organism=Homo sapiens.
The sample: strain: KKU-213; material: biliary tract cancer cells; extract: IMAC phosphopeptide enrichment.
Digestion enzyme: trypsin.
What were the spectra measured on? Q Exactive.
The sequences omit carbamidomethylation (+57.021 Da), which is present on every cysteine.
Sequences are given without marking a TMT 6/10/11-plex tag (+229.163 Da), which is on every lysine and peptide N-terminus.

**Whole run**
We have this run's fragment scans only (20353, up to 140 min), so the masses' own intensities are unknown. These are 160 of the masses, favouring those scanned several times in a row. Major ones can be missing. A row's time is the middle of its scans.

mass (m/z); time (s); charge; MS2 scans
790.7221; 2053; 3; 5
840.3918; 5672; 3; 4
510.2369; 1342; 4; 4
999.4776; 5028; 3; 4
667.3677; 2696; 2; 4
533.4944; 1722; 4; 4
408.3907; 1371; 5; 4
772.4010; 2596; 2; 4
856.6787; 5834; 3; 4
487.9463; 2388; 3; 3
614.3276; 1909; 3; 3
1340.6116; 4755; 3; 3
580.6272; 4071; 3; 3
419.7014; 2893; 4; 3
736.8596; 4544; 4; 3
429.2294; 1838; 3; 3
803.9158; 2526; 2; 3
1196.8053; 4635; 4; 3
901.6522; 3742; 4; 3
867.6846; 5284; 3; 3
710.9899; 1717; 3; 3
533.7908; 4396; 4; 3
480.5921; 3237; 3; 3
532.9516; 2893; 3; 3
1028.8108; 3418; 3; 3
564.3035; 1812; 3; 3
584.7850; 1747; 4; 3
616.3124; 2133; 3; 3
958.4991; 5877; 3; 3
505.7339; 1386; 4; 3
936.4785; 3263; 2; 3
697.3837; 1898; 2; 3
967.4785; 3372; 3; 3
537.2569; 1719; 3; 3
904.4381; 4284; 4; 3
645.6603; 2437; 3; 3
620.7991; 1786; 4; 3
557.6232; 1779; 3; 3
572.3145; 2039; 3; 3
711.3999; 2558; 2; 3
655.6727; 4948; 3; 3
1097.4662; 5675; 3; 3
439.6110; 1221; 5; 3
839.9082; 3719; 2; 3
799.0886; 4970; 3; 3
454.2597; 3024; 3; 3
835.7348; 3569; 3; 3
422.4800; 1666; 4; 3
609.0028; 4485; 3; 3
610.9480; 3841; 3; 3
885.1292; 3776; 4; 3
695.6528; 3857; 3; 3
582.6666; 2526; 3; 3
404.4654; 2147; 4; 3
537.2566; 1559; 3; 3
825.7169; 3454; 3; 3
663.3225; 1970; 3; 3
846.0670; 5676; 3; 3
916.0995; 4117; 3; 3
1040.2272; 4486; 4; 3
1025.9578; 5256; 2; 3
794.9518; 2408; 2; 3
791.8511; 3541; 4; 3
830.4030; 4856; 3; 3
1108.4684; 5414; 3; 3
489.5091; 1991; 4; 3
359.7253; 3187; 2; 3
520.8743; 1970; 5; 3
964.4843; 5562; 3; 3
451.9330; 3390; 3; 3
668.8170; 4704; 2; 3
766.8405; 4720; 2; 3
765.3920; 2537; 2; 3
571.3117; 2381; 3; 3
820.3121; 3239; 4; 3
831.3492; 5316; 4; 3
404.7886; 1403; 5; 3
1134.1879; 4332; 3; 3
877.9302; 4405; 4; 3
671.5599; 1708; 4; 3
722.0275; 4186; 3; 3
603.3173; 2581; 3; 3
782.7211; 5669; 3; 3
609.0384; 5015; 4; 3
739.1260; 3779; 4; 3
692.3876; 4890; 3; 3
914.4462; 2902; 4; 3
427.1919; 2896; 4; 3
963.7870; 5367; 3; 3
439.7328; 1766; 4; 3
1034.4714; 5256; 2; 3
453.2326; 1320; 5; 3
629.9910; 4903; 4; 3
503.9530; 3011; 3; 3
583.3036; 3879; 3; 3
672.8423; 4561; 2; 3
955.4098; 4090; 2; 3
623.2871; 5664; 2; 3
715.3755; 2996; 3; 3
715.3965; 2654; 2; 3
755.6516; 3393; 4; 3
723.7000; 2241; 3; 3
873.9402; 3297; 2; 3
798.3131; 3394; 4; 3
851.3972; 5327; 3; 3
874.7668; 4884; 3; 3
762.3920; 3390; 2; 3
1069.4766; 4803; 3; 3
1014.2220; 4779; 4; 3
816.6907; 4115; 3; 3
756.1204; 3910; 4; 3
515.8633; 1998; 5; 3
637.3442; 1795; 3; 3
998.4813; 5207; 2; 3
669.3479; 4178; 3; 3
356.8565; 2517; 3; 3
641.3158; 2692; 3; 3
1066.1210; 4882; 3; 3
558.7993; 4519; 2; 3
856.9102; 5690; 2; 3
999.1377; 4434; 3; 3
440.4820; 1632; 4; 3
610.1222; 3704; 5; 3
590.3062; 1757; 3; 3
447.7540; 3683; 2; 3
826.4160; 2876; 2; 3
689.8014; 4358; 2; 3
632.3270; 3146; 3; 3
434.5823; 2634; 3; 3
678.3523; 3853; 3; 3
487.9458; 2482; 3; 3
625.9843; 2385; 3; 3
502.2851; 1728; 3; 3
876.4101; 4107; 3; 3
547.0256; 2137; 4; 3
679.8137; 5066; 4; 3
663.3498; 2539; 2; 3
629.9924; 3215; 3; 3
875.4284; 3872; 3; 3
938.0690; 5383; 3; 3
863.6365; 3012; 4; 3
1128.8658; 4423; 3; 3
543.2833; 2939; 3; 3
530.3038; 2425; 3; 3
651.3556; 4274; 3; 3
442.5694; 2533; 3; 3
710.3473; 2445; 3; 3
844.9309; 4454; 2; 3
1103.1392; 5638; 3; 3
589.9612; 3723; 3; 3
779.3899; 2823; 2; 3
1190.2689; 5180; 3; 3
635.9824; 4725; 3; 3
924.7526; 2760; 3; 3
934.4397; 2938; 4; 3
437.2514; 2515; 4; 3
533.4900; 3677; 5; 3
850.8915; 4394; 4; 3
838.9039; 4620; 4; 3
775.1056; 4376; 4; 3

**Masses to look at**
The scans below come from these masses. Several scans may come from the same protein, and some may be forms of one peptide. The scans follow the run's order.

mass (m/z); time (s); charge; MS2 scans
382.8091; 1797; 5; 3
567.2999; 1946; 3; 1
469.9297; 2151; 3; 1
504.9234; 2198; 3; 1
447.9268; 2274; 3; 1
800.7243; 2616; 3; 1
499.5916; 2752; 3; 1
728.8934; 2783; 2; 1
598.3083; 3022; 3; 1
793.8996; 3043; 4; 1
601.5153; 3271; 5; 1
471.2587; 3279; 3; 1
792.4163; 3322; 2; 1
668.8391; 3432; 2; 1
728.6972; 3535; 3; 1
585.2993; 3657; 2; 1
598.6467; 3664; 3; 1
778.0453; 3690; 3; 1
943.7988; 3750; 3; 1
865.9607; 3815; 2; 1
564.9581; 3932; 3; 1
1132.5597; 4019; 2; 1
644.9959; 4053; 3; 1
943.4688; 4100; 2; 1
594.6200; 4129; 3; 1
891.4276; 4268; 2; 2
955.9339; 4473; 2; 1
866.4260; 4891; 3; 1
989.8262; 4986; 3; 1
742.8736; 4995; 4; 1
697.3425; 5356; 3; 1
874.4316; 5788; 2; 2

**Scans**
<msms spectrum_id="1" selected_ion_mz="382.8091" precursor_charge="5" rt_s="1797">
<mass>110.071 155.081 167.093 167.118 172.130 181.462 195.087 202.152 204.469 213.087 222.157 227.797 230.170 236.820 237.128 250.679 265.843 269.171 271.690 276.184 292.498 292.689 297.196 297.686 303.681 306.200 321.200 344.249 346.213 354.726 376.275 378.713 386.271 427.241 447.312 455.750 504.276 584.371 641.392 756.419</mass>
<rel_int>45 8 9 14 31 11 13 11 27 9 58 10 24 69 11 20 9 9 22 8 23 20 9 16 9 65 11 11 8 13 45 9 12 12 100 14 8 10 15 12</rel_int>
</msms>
Peak identities:
110.071: immonium H
155.081: internal PG
167.093: internal GH-CO
181.462: b2³⁺
195.087: internal GH
213.087: internal PD
230.170: tag ion
237.128: b3³⁺
271.690: b2²⁺
292.689: y3²⁺
306.200: b3-H3PO4²⁺
321.200: y4²⁺
354.726: b4-H3PO4²⁺
376.275: y1
378.713: y5²⁺
386.271: b1
427.241: y6²⁺
447.312: y2
455.750: y7²⁺
504.276: y8²⁺
584.371: y3
641.392: y4
756.419: y5
Top hit: RRS[+79.9663]PPPGPDGHAK
How sure: 99%
Close rivals: nothing close

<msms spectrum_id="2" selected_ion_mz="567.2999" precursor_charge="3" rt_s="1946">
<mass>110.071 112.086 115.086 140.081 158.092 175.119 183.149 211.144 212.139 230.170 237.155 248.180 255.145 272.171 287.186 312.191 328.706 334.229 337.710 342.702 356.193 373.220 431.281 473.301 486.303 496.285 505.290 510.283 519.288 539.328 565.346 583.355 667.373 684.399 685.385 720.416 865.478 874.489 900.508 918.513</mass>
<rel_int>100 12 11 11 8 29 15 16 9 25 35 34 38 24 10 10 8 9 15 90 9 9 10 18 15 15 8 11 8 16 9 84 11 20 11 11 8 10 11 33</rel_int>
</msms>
Peak identities:
110.071: immonium H
112.086: immonium R-NH3
158.092: y1-NH3
175.119: y1
183.149: internal PL-CO
211.144: internal PL
230.170: tag ion
237.155: b2²⁺
255.145: y2-NH3
272.171: y2
312.191: internal PLT
342.702: b4-H3PO4²⁺
356.193: y3-NH3
373.220: y3
473.301: b2
486.303: y4
510.283: b7-H3PO4²⁺
565.346: y5-H2O
583.355: y5
684.399: b4-H3PO4
720.416: y6
900.508: y8-H2O
918.513: y8
Top hit: SRQT[+79.9663]PTHPLTPR
How sure: 99%
Close rivals: nothing close

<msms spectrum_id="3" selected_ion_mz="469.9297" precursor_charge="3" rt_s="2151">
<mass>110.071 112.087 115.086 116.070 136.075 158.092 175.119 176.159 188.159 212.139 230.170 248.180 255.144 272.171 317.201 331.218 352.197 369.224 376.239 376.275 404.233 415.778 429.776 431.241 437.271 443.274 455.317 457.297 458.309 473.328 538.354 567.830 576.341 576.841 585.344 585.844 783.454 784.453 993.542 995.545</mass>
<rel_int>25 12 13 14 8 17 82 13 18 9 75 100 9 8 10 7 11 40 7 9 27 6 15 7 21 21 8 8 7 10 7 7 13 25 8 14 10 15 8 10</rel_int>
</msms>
Peak identities:
112.087: immonium R-NH3
158.092: y1-NH3
175.119: y1
230.170: tag ion
255.144: y2-NH3
272.171: y2
317.201: b1
352.197: y3-NH3
369.224: y3
376.239: a2
404.233: b2
429.776: b4²⁺
437.271: prec-H3PO4³⁺
Top hit: SSPKT[+79.9663]PPR
How sure: 98%
Close rivals: nothing close

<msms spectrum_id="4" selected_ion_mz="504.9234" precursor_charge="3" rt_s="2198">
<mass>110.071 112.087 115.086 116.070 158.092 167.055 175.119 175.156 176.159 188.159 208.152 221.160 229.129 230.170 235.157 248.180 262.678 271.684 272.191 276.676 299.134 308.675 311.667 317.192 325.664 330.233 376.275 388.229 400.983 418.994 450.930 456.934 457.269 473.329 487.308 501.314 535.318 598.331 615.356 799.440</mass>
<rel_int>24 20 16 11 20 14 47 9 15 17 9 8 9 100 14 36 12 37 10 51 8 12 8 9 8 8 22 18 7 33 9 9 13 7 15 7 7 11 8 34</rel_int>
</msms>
Peak identities:
112.087: immonium R-NH3
158.092: y1-NH3
175.119: y1
229.129: y2-NH3
230.170: tag ion
299.134: internal PSN
308.675: b3-H3PO4²⁺
317.192: y3
388.229: y4
501.314: y5
598.331: y6-NH3
615.356: y6
799.440: y8
Top hit: M[+15.9949]RT[+79.9663]PSNLAAAR
How sure: 99%
Close rivals: nothing close

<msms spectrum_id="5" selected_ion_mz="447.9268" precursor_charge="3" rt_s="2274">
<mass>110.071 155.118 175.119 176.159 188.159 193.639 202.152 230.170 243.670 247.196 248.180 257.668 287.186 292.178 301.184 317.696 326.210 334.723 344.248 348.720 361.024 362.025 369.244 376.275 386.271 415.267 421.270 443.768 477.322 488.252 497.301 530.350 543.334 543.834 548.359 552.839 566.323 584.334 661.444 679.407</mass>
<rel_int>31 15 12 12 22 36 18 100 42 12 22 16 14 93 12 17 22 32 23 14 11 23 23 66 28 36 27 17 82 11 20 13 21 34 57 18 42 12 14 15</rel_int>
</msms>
Peak identities:
193.639: b1²⁺
230.170: tag ion
257.668: b2²⁺
292.178: b3-H3PO4²⁺
348.720: b4-H3PO4²⁺
376.275: y1
386.271: b1
415.267: prec-H3PO4³⁺
477.322: y2
497.301: b2-NH3
530.350: y3-H2O
548.359: y3
661.444: y4
Top hit: RQS[+79.9663]LATK
How sure: 99%
Close rivals: nothing close

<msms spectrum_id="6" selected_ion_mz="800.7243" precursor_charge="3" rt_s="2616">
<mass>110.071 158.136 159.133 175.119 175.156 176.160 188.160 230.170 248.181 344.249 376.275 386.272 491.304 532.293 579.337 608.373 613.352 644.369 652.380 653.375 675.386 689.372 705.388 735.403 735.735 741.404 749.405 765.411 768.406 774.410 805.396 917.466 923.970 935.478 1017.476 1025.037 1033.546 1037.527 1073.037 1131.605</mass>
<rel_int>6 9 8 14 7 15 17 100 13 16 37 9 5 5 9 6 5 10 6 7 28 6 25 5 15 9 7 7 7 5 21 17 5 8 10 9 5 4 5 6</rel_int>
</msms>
Peak identities:
175.119: y1
230.170: tag ion
532.293: b3
579.337: b7-H3PO4²⁺
749.405: b10-H3PO4²⁺
805.396: y7
1017.476: y9
Top hit: SNTGQKT[+79.9663]QPDVMSQNAR
How sure: 85%
Close rivals: nothing close

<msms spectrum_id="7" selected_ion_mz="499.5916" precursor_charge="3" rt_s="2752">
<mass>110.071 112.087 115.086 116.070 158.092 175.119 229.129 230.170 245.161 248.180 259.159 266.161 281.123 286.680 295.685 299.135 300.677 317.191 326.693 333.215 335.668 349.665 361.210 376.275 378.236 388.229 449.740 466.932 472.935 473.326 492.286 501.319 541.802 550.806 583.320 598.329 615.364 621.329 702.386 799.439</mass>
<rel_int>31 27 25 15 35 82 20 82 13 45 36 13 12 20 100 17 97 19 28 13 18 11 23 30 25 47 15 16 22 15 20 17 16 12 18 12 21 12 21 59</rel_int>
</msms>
Against scan 4, the neutral mass is about 16.00 Da lighter. The peaks in common include scan 4's y1, y3, y4 and y8.
Peak identities:
112.087: immonium R-NH3
158.092: y1-NH3
175.119: y1
229.129: y2-NH3
230.170: tag ion
259.159: b2²⁺
281.123: internal PSN-H2O
299.135: internal PSN
300.677: b3-H3PO4²⁺
317.191: y3
333.215: a1
349.665: b3²⁺
361.210: b1
388.229: y4
449.740: b6-H3PO4²⁺
466.932: prec-H3PO4³⁺
541.802: b8-H3PO4²⁺
598.329: y6-NH3
702.386: y7
799.439: y8
Top hit: MRT[+79.9663]PSNLAAAR
How sure: 99%
Close rivals: nothing close

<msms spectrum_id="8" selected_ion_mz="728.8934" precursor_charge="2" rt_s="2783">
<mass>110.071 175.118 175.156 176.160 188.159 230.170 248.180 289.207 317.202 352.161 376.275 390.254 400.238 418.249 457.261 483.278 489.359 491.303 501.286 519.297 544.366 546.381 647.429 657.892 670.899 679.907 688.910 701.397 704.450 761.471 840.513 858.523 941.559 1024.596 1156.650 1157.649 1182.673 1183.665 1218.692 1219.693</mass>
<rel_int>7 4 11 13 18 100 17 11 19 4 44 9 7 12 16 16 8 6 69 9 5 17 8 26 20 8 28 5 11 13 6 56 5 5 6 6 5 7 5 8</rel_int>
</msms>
Peak identities:
230.170: tag ion
289.207: a1
317.202: b1
376.275: y1
390.254: a2
400.238: b2-H2O
418.249: b2
489.359: y2
501.286: b3-H3PO4
546.381: y3
647.429: y4
679.907: prec-H3PO4²⁺
704.450: y5
761.471: y6
840.513: y7-H2O
858.523: y7
941.559: y8-H3PO4
Top hit: STT[+79.9663]PGGTGIK
How sure: 99%
Close rivals: nothing close

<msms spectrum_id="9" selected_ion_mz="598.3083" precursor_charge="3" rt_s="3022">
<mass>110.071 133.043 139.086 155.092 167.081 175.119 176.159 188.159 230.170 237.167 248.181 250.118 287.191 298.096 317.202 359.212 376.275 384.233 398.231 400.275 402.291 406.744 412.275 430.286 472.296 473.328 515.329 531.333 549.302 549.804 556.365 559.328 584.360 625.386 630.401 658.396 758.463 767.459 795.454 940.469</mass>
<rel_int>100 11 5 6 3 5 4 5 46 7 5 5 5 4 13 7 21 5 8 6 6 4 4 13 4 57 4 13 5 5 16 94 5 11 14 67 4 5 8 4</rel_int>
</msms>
Peak identities:
110.071: immonium H
133.043: immonium C(cam)
230.170: tag ion
237.167: y2²⁺
298.096: internal HC
317.202: b1
376.275: y1
398.231: b5²⁺
402.291: a2
412.275: b2-H2O
430.286: b2
473.328: y2
531.333: a3
556.365: y3-H3PO4
559.328: b3
630.401: a4
658.396: b4
767.459: a5
795.454: b5
Top hit: SLEVHCPST[+79.9663]PK
How sure: 95%
Close rivals: nothing close

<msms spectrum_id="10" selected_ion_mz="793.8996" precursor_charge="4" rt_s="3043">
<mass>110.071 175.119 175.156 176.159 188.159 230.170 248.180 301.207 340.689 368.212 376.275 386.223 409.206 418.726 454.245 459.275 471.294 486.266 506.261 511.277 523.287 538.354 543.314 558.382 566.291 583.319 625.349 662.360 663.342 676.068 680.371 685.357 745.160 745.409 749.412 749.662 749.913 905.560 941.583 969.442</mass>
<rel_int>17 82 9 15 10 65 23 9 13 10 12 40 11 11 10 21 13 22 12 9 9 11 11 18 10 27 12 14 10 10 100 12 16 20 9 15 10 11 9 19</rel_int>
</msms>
Peak identities:
175.119: y1
230.170: tag ion
340.689: y6²⁺
386.223: b2-H3PO4
409.206: internal PPVD
486.266: y4
506.261: internal PPPVD
511.277: b5-H3PO4²⁺
566.291: y5-NH3
583.319: y5
662.360: y6-H2O
663.342: y6-NH3
680.371: y6
685.357: y18³⁺
969.442: y8
Top hit: SS[+79.9663]PKT[+79.9663]PPRRPVPVADCEPPPVDR
How sure: 70%
Close rivals: S[+79.9663]SPKT[+79.9663]PPRRPVPVADCEPPPVDR - 20%
Localization is not certain.

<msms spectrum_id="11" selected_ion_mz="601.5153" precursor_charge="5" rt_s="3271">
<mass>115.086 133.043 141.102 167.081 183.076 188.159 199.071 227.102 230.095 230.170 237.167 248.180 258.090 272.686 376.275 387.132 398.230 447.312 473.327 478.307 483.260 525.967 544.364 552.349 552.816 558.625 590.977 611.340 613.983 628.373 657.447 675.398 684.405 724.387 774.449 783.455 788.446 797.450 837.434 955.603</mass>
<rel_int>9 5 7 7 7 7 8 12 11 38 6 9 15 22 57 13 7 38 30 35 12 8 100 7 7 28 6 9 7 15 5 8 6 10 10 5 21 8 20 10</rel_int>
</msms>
Peak identities:
133.043: immonium C(cam)
227.102: internal PE
230.095: internal PC-CO
230.170: tag ion
258.090: internal PC
272.686: y3²⁺
376.275: y1
387.132: internal EPC
447.312: y2
478.307: b4-H3PO4²⁺
483.260: b8³⁺
544.364: y3
558.625: b10³⁺
590.977: b11³⁺
611.340: b6²⁺
657.447: y4
675.398: b8-H3PO4²⁺
724.387: b8²⁺
788.446: b10-H3PO4²⁺
837.434: b10²⁺
955.603: b4-H3PO4
Top hit: EKRT[+79.9663]PAPEPEPCEASELPAK
How sure: 90%
Close rivals: nothing close

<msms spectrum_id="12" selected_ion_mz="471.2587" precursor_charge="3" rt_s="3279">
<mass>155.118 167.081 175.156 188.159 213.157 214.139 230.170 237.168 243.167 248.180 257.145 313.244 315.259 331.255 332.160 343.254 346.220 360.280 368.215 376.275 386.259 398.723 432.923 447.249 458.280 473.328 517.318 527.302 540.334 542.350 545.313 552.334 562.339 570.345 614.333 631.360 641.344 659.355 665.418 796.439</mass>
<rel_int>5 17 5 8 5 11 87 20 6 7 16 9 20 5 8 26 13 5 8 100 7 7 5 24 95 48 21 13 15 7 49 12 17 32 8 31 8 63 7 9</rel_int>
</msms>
Peak identities:
230.170: tag ion
237.168: y2²⁺
315.259: a1
343.254: b1
376.275: y1
458.280: b2
473.328: y2
517.318: a3
527.302: b3-H2O
542.350: y3-H3PO4
545.313: b3
631.360: a4
641.344: b4-H2O
659.355: b4
Top hit: IDSNIS[+79.9663]PK
How sure: 99%
Close rivals: nothing close

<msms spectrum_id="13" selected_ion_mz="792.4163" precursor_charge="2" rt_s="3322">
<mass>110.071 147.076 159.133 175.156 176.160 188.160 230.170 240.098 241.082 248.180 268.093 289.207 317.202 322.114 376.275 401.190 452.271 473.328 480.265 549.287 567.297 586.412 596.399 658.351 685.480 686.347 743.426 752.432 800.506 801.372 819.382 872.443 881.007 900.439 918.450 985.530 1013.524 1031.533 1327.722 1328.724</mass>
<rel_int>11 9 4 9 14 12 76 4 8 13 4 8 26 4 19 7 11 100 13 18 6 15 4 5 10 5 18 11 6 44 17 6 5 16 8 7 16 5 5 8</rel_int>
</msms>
Peak identities:
110.071: immonium H
230.170: tag ion
289.207: a1
317.202: b1
376.275: y1
401.190: b5-H3PO4²⁺
452.271: a2
473.328: y2
480.265: b2
549.287: b3-H3PO4
586.412: y3
685.480: y4
686.347: b4-H3PO4
743.426: prec-H3PO4²⁺
800.506: y5
801.372: b5-H3PO4
900.439: b6-H3PO4
1013.524: b7-H3PO4
Top hit: SYS[+79.9663]HDVLPK
How sure: 99%
Close rivals: nothing close

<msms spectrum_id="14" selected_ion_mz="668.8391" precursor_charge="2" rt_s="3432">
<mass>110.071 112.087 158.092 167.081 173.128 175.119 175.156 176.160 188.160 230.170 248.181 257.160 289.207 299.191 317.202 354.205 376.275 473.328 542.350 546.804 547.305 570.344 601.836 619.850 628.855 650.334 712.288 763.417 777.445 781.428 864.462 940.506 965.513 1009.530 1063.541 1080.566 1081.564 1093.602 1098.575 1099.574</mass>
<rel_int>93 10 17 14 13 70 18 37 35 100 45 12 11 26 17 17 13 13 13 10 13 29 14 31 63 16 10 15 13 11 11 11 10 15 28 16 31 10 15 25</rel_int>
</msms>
Peak identities:
112.087: immonium R-NH3
158.092: y1-NH3
175.119: y1
230.170: tag ion
257.160: y2-NH3
619.850: prec-H3PO4²⁺
650.334: b4-H3PO4
763.417: b5-H3PO4
777.445: y7
864.462: b6-H3PO4
940.506: y8
965.513: b7-H3PO4
Top hit: S[+79.9663]YSTLTTVR
How sure: 90%
Close rivals: nothing close

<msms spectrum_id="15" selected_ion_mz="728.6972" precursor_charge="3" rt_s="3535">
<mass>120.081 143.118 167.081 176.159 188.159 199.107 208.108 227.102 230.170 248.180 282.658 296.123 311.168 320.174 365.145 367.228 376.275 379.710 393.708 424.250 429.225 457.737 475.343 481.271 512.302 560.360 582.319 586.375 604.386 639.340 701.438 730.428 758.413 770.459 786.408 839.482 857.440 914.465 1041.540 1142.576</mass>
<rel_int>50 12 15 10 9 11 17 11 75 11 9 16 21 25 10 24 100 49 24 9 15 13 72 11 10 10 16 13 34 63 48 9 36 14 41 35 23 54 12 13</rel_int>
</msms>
Peak identities:
120.081: immonium F
199.107: internal PE-CO
227.102: internal PE
230.170: tag ion
282.658: b4-H2O²⁺
311.168: b5-H2O²⁺
320.174: b5²⁺
367.228: b1
376.275: y1
393.708: b6²⁺
424.250: b2
429.225: b7²⁺
457.737: b8²⁺
475.343: y2
481.271: b3
582.319: b4
586.375: y3-H2O
604.386: y3
639.340: b5
701.438: y4
758.413: a6
770.459: y5-H3PO4
786.408: b6
857.440: b7
914.465: b8
1142.576: b10
Top hit: HGGTGFAGIDSSS[+79.9663]PEVK
How sure: 85%
Close rivals: HGGTGFAGIDS[+79.9663]SSPEVK - 5%
Localization is not certain.

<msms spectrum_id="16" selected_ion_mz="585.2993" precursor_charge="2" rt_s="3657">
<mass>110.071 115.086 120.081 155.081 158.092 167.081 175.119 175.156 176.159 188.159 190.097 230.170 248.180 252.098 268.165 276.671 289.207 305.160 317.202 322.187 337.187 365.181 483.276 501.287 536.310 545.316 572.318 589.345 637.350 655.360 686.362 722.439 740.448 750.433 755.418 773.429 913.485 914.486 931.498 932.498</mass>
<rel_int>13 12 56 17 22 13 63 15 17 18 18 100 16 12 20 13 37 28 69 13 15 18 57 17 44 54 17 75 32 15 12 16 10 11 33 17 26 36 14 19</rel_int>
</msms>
Peak identities:
120.081: immonium F
155.081: internal PG
158.092: y1-NH3
175.119: y1
230.170: tag ion
268.165: internal PGL
289.207: a1
305.160: y2-NH3
317.202: b1
322.187: y2
483.276: b3-H3PO4
536.310: prec-H3PO4²⁺
572.318: y5-NH3
589.345: y5
637.350: b5-H3PO4
750.433: b6-H3PO4
755.418: y7-H3PO4
Top hit: SPS[+79.9663]PGLFR
How sure: 98%
Close rivals: nothing close

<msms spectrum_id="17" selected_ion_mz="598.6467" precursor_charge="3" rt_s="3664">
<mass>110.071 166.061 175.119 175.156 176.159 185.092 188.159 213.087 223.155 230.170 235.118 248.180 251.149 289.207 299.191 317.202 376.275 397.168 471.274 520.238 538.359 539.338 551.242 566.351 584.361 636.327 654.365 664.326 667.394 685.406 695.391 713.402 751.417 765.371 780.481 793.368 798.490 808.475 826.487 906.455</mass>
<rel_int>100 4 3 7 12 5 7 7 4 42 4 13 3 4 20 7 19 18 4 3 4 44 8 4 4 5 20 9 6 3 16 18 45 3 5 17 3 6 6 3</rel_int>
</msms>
Peak identities:
110.071: immonium H
185.092: internal PD-CO
213.087: internal PD
223.155: internal LH-CO
230.170: tag ion
235.118: internal HP
251.149: internal LH
376.275: y1
397.168: b1
539.338: y2
551.242: b3
566.351: b4-H3PO4
636.327: a4
654.365: y3
664.326: b4
695.391: b5-H3PO4
751.417: y4
765.371: a5
793.368: b5
808.475: b6-H3PO4
906.455: b6
Top hit: S[+79.9663]PGLELHPDYK
How sure: 99%
Close rivals: nothing close

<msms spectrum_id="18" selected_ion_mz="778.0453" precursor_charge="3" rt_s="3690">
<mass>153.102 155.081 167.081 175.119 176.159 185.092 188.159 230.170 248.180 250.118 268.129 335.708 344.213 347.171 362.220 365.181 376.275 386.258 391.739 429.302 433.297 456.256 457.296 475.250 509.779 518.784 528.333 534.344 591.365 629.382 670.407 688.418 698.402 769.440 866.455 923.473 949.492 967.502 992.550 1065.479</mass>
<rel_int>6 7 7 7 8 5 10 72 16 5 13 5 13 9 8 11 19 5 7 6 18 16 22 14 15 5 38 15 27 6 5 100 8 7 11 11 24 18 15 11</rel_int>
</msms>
Peak identities:
155.081: internal PG
167.081: internal PS-H2O
185.092: internal PS
230.170: tag ion
335.708: y5-H2O²⁺
344.213: b1
376.275: y1
429.302: a2
433.297: y2
457.296: b2
528.333: b3
534.344: y3
591.365: y4
629.382: b4
670.407: y5-H2O
688.418: y5
698.402: b5-H3PO4
769.440: b6-H3PO4
1065.479: b8-H3PO4
Top hit: NLATS[+79.9663]ADT[+79.9663]PPSTVPGTGK
How sure: 85%
Close rivals: nothing close

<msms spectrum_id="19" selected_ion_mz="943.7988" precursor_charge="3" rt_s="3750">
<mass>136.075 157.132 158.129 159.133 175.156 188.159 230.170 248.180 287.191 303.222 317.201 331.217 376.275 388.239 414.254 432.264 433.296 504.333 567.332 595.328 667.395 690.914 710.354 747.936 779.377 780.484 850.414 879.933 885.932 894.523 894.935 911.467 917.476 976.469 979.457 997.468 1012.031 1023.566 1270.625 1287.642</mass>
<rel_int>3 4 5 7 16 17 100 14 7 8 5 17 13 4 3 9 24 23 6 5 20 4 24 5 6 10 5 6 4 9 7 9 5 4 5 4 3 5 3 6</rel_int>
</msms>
Peak identities:
136.075: immonium Y
230.170: tag ion
303.222: a1
331.217: b1
376.275: y1
414.254: b2-H2O
432.264: b2
433.296: y2
504.333: y3
567.332: a3
595.328: b3
667.395: y4
690.914: y8²⁺
710.354: b4
747.936: y9²⁺
779.377: b5-H3PO4
780.484: y5
850.414: b6-H3PO4
894.523: y6
976.469: b13-H3PO4²⁺
979.457: b7-H3PO4
1023.566: y7
Top hit: TTYDS[+79.9663]AEEENKENLYAGK
How sure: 99%
Close rivals: nothing close

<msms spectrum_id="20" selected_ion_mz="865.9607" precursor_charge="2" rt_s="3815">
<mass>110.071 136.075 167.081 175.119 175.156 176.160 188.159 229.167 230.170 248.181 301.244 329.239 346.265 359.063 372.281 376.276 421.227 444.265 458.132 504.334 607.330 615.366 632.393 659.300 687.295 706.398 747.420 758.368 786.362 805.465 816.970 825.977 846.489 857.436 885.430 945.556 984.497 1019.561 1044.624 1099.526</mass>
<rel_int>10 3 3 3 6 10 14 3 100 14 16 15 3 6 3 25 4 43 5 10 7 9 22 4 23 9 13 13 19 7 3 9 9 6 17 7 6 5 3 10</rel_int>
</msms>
Peak identities:
136.075: immonium Y
230.170: tag ion
301.244: a1
329.239: b1
359.063: internal DY[+79.9663]
376.276: y1
444.265: b2
458.132: internal DY[+79.9663]V
504.334: y2
615.366: y3-NH3
632.393: y3
659.300: a3
687.295: b3
747.420: y4
758.368: a4
786.362: b4
816.970: prec-H3PO4²⁺
846.489: y5
857.436: a5
885.430: b5
945.556: y6
984.497: b6
1044.624: y7
1099.526: b7
Top hit: VDY[+79.9663]VVVDQQK
How sure: 99%
Close rivals: nothing close

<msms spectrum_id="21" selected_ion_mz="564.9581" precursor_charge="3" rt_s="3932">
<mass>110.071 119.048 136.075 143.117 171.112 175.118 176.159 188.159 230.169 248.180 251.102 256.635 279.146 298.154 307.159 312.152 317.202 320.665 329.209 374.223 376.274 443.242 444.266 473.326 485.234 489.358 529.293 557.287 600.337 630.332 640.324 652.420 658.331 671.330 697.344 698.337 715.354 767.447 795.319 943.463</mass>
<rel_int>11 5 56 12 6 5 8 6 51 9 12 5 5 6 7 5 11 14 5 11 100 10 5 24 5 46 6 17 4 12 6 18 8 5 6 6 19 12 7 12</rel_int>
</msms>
Peak identities:
136.075: immonium Y
143.117: internal GL-CO
171.112: internal GL
230.169: tag ion
317.202: b1
374.223: b2
376.274: y1
443.242: b3-H3PO4
489.358: y2
557.287: b4-H3PO4
652.420: y3
658.331: b5-H3PO4
715.354: b6-H3PO4
767.447: y4
795.319: b6-H2O
943.463: b8-H3PO4
Top hit: SGS[+79.9663]NTGLDYIK
How sure: 98%
Close rivals: nothing close

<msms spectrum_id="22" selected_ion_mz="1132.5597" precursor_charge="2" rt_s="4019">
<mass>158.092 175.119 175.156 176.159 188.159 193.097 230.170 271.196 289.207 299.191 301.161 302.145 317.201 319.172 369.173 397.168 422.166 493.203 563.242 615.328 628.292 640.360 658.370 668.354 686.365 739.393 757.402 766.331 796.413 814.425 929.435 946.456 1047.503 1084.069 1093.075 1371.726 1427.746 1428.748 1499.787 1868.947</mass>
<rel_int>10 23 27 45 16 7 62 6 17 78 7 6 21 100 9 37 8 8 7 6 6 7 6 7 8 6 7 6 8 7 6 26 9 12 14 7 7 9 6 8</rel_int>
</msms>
Peak identities:
158.092: y1-NH3
175.119: y1
230.170: tag ion
301.161: y3-H2O
302.145: y3-NH3
319.172: y3
369.173: a1
397.168: b1
563.242: b3-H2O
628.292: internal PSQSLD
668.354: b6-H3PO4
739.393: b7-H3PO4
766.331: b6
796.413: b8-H3PO4
929.435: y9-NH3
946.456: y9
1047.503: y10
1427.746: y14
1428.748: y14 iso1
Top hit: S[+79.9663]PSGGAAGPLLTPSQSLDGSR
How sure: 85%
Close rivals: nothing close

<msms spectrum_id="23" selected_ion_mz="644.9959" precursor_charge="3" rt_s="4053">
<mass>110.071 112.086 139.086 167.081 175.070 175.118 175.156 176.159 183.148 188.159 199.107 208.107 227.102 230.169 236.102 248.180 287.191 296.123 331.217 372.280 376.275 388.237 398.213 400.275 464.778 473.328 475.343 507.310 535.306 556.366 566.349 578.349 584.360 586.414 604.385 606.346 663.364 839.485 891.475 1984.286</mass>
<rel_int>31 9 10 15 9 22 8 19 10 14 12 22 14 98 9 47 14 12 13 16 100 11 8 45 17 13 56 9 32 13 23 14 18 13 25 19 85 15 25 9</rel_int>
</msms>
Relative to scan 15, the neutral mass is about 251.10 Da lighter. Shared peaks include scan 15's y1, y2 and y3. Moved by the same mass: scan 15's b4 to 331.217 (b1 here), b5 to 388.237 (b2 here), b6 to 535.306 (b3 here), b7 to 606.346 (b4 here), b8 to 663.364 (b5 here).
Peak identities:
230.169: tag ion
331.217: b1
376.275: y1
388.237: b2
475.343: y2
507.310: a3
535.306: b3
578.349: a4
604.385: y3
606.346: b4
663.364: b5
891.475: b7
Top hit: TGFAGIDSSS[+79.9663]PEVK
How sure: 60%
Close rivals: TGFAGIDS[+79.9663]SSPEVK - 20%; TGFAGIDSS[+79.9663]SPEVK - 20%
Localization is not certain.

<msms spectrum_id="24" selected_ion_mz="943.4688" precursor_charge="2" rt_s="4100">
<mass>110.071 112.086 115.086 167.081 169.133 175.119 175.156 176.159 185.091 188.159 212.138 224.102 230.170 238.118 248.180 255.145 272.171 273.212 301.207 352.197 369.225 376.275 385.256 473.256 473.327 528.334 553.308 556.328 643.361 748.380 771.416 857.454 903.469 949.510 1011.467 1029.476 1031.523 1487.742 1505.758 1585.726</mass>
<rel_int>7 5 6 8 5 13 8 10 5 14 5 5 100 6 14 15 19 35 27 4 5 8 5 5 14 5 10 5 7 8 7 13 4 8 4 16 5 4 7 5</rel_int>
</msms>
Peak identities:
112.086: immonium R-NH3
175.119: y1
230.170: tag ion
255.145: y2-NH3
272.171: y2
273.212: a1
301.207: b1
385.256: y3
528.334: a4
556.328: b4
643.361: b5
857.454: b7
1011.467: y8-H2O
1029.476: y8
1031.523: b9
1585.726: y14
Top hit: APSASVDSSLY[+79.9663]NLPR
How sure: 95%
Close rivals: nothing close

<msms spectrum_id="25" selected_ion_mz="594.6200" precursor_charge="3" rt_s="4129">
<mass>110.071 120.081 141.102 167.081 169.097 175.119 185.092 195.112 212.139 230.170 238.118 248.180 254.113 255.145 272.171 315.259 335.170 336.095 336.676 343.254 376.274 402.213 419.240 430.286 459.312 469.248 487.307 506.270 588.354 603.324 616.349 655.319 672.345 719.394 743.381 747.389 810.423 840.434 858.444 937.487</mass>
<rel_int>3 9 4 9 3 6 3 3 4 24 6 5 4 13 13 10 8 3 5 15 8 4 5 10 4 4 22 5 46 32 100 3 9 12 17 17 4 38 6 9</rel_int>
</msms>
Peak identities:
120.081: immonium F
141.102: internal PA-CO
167.081: internal PS-H2O
169.097: internal PA
175.119: y1
185.092: internal PS
195.112: internal PP
230.170: tag ion
255.145: y2-NH3
272.171: y2
315.259: a1
336.095: internal PAS[+79.9663]
336.676: y6-H3PO4²⁺
343.254: b1
402.213: y3-NH3
419.240: y3
430.286: b2
459.312: a3
469.248: y9-H3PO4²⁺
487.307: b3
506.270: y4
588.354: a4
603.324: y5
616.349: b4
672.345: y6-H3PO4
719.394: a5
743.381: y7-H3PO4
747.389: b5
840.434: y8-H3PO4
937.487: y9-H3PO4
Top hit: LSGEMPPAS[+79.9663]PSFPR
How sure: 99%
Close rivals: nothing close

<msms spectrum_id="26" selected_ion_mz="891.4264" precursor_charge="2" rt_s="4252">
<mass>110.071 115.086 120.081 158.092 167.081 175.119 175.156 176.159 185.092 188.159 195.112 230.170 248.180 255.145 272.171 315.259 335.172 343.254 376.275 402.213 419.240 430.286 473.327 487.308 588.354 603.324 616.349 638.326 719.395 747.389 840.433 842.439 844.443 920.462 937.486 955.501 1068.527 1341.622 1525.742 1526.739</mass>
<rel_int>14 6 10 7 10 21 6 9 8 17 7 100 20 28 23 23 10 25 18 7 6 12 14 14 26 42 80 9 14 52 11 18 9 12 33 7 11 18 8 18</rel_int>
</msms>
Same neutral mass as scan 25, at another charge, but 2 min later. The peaks in common include scan 25's b2, b3, b4, b5, y1, y2, y3 and y5.
Peak identities:
120.081: immonium F
158.092: y1-NH3
167.081: internal PS-H2O
175.119: y1
185.092: internal PS
195.112: internal PP
230.170: tag ion
255.145: y2-NH3
272.171: y2
315.259: a1
343.254: b1
402.213: y3-NH3
419.240: y3
430.286: b2
487.308: b3
588.354: a4
603.324: y5
616.349: b4
719.395: a5
747.389: b5
840.433: y8-H3PO4
842.439: prec-H3PO4²⁺
844.443: b6
937.486: y9-H3PO4
1068.527: y10-H3PO4
1341.622: y13-H3PO4
Top hit: LSGEMPPAS[+79.9663]PSFPR
How sure: 99%
Close rivals: nothing close

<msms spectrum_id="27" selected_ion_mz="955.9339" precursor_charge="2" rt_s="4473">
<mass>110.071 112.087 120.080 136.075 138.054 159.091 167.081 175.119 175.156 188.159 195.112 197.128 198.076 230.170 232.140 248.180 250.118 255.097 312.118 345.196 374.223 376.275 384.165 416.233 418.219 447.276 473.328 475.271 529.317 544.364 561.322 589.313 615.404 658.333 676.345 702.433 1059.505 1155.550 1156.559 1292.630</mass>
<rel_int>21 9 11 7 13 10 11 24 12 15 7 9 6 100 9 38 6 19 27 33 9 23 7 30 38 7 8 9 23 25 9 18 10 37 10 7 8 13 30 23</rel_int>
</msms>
Peak identities:
112.087: immonium R-NH3
120.080: immonium F
159.091: immonium W
175.119: y1
230.170: tag ion
232.140: y2
374.223: b2
418.219: y3
447.276: a3
475.271: b3
561.322: a4
589.313: b4
658.333: b5-H3PO4
1155.550: y10
Top hit: SGTNS[+79.9663]PPPPFSDWGR
How sure: 90%
Close rivals: SGTNSPPPPFS[+79.9663]DWGR - 5%
Localization is not certain.

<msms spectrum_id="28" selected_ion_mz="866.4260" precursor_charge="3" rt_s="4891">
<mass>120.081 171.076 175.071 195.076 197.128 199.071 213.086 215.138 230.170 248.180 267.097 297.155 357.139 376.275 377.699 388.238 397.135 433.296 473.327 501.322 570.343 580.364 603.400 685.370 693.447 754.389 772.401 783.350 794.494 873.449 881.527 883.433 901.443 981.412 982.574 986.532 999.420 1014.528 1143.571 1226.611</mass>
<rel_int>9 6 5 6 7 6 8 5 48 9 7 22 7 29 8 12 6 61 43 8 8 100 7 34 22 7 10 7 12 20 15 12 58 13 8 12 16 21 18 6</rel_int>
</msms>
Peak identities:
120.081: immonium F
197.128: internal TL-H2O
215.138: internal TL
230.170: tag ion
376.275: y1
388.238: b2
433.296: y2
473.327: a3
501.322: b3
570.343: b4-H3PO4
580.364: y3
685.370: b5-H3PO4
693.447: y4
772.401: b6-H3PO4
783.350: b5
794.494: y5
881.527: y6
901.443: b7-H3PO4
981.412: b7-H2O
982.574: y7
999.420: b7
1014.528: b8-H3PO4
1143.571: b9-H3PO4
Top hit: GTLS[+79.9663]DSEIETNSATSTIFGK isolated at M+1
How sure: 98%
Close rivals: nothing close

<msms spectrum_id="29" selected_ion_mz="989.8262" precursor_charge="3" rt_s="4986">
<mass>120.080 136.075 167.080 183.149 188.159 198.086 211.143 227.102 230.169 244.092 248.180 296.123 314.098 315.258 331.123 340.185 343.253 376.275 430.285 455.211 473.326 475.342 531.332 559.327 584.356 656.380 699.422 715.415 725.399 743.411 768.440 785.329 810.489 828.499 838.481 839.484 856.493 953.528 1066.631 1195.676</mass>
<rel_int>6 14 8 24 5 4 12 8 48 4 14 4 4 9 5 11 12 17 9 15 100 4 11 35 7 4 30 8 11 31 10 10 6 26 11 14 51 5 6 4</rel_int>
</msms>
Peak identities:
136.075: immonium Y
183.149: internal LP-CO
211.143: internal LP
227.102: internal EP
230.169: tag ion
244.092: internal QD
315.258: a1
331.123: internal DSQ
340.185: internal PIE
343.253: b1
376.275: y1
430.285: b2
455.211: internal PIED
473.326: y2
531.332: a3
559.327: b3
584.356: y3-H2O
656.380: b4
699.422: y4
715.415: a5
725.399: b5-H2O
743.411: b5
768.440: y5-H3PO4
828.499: a6
838.481: b6-H2O
839.484: y6-H3PO4
856.493: b6
953.528: y7-H3PO4
1066.631: b8
1195.676: b9
Top hit: LSEPSLPIEDSQDLYNAS[+79.9663]PEPK
How sure: 99%
Close rivals: nothing close

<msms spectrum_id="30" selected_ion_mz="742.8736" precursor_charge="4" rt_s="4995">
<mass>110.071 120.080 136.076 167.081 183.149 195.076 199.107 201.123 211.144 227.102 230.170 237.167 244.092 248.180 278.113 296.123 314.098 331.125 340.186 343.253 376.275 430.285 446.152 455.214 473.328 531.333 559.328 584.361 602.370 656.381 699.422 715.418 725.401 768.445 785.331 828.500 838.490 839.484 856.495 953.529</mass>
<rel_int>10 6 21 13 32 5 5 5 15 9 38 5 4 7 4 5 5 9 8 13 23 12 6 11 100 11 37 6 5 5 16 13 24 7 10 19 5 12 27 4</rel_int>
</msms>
Peak identities:
136.076: immonium Y
183.149: internal LP-CO
199.107: internal EP-CO
201.123: internal SL
211.144: internal LP
227.102: internal EP
230.170: tag ion
237.167: y2²⁺
244.092: internal QD
278.113: internal YN
331.125: internal DSQ
340.186: internal PIE
343.253: b1
376.275: y1
430.285: b2
446.152: internal DSQD
455.214: internal PIED
473.328: y2
531.333: a3
559.328: b3
584.361: y3-H2O
602.370: y3
656.381: b4
699.422: y4
725.401: b5-H2O
768.445: y5-H3PO4
828.500: a6
838.490: b6-H2O
839.484: y6-H3PO4
856.495: b6
953.529: y7-H3PO4
Top hit: LSEPSLPIEDSQDLYNAS[+79.9663]PEPK isolated at M+1
How sure: 99%
Close rivals: nothing close

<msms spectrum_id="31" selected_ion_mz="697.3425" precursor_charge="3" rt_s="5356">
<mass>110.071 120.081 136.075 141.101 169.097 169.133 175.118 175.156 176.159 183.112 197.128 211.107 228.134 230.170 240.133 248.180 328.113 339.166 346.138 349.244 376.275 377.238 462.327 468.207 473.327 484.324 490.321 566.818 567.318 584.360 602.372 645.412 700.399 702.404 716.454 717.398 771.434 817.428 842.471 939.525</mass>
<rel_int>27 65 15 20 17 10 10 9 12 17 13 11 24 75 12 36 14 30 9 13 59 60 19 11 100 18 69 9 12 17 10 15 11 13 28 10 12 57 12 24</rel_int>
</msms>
Peak identities:
120.081: immonium F
230.170: tag ion
328.113: internal PDD
349.244: a1
376.275: y1
377.238: b1
462.327: a2
473.327: y2
490.321: b2
584.360: y3-H2O
602.372: y3
702.404: b4
717.398: y4
817.428: b5
Top hit: FIPDDIT[+79.9663]FDDEPK
How sure: 99%
Close rivals: nothing close

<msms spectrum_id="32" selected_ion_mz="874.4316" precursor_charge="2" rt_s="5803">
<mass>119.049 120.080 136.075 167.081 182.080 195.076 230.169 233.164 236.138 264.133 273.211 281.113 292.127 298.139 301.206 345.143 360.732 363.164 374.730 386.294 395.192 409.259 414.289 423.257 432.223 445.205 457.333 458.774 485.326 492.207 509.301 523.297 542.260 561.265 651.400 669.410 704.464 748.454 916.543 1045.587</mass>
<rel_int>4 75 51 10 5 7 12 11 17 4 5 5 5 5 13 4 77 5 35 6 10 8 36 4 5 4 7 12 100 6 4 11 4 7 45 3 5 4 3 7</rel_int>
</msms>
Peak identities:
120.080: immonium F
136.075: immonium Y
182.080: y1
230.169: tag ion
273.211: a1
298.139: internal PAE
301.206: b1
345.143: y2
386.294: a2
395.192: internal PPAE
414.289: b2
445.205: internal PAEF
457.333: a3
485.326: b3
542.260: internal PPAEF
651.400: b5-H3PO4
748.454: b6-H3PO4
916.543: b8-H3PO4
1045.587: b9-H3PO4
Top hit: ALAPS[+79.9663]PPAEFIYY
How sure: 99%
Close rivals: nothing close

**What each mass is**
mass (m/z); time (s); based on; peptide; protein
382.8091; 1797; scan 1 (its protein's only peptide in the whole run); RRS[+79.9663]PPPGPDGHAK; WDR4 (rests on one peptide)
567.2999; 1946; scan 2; SRQT[+79.9663]PTHPLTPR; ORC1
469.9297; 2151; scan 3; SSPKT[+79.9663]PPR; GAB1
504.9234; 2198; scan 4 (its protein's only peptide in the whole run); M[+15.9949]RT[+79.9663]PSNLAAAR; PBRM1 (rests on one peptide)
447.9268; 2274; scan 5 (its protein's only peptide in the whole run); RQS[+79.9663]LATK; MYO1C (or a close relative) (rests on one peptide)
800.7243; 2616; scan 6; SNTGQKT[+79.9663]QPDVMSQNAR; SMG1
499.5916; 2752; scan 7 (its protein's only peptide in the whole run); MRT[+79.9663]PSNLAAAR; PBRM1 (rests on one peptide)
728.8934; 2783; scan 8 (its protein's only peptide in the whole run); STT[+79.9663]PGGTGIK; ANLN (rests on one peptide)
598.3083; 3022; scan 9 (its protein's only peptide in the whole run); SLEVHCPST[+79.9663]PK; CASP8AP2 (rests on one peptide)
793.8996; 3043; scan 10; SS[+79.9663]PKT[+79.9663]PPRRPVPVADCEPPPVDR (site uncertain); GAB1
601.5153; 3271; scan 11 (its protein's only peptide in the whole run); EKRT[+79.9663]PAPEPEPCEASELPAK; CIZ1 (rests on one peptide)
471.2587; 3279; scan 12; IDSNIS[+79.9663]PK; ESF1
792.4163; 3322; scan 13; SYS[+79.9663]HDVLPK; GAB1
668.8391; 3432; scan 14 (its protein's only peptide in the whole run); S[+79.9663]YSTLTTVR; NECTIN4 (rests on one peptide)
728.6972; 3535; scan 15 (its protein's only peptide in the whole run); HGGTGFAGIDSSS[+79.9663]PEVK (site uncertain); PCBP1 (rests on one peptide)
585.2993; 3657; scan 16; SPS[+79.9663]PGLFR; CLSPN
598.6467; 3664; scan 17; S[+79.9663]PGLELHPDYK; SAMHD1
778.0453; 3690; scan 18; NLATS[+79.9663]ADT[+79.9663]PPSTVPGTGK; SMG1
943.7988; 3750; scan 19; TTYDS[+79.9663]AEEENKENLYAGK; CLSPN
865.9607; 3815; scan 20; VDY[+79.9663]VVVDQQK; GAB1
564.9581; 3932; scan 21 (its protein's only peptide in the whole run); SGS[+79.9663]NTGLDYIK; HRH1 (rests on one peptide)
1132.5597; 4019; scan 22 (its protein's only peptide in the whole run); S[+79.9663]PSGGAAGPLLTPSQSLDGSR; KCTD12 (rests on one peptide)
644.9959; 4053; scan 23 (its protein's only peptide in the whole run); TGFAGIDSSS[+79.9663]PEVK (site uncertain); PCBP1 (rests on one peptide)
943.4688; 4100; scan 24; APSASVDSSLY[+79.9663]NLPR; GAB1
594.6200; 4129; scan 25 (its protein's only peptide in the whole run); LSGEMPPAS[+79.9663]PSFPR; L3MBTL3 (rests on one peptide)
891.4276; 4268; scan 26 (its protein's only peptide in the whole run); LSGEMPPAS[+79.9663]PSFPR; L3MBTL3 (rests on one peptide)
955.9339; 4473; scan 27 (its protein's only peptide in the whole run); SGTNS[+79.9663]PPPPFSDWGR (site uncertain); FBXO4 (rests on one peptide)
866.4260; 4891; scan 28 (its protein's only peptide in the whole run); GTLS[+79.9663]DSEIETNSATSTIFGK isolated at M+1; MADD (rests on one peptide)
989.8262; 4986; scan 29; LSEPSLPIEDSQDLYNAS[+79.9663]PEPK; CLSPN
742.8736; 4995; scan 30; LSEPSLPIEDSQDLYNAS[+79.9663]PEPK isolated at M+1; CLSPN
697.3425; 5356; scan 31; FIPDDIT[+79.9663]FDDEPK; ESF1
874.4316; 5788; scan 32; ALAPS[+79.9663]PPAEFIYY; MBD1

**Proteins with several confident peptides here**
- Scans 3, 10, 13, 20 and 24: 5 peptides of GRB2-associated-binding protein 1 (GAB1, Q13480). These scans cover residues 249-272, 499-521 and 657-666 of its 694 residues.
- Scans 6 and 18: 2 peptides of Serine/threonine-protein kinase SMG1 (SMG1, Q96Q15). These scans cover residues 3544-3560 and 3566-3583 of its 3661 residues.
- Scans 12 and 31: 2 peptides of ESF1 homolog (ESF1, Q9H501). These scans cover residues 148-155 and 469-481 of its 851 residues.
- Scans 15 and 23: 2 peptides of Poly(rC)-binding protein 1 (PCBP1, Q15365). These scans cover residues 252-268 of its 356 residues.
- Scans 16, 19, 29 and 30: 3 peptides of Claspin (CLSPN, Q9HAW4). These scans cover residues 79-96, 808-815 and 829-850 of its 1339 residues.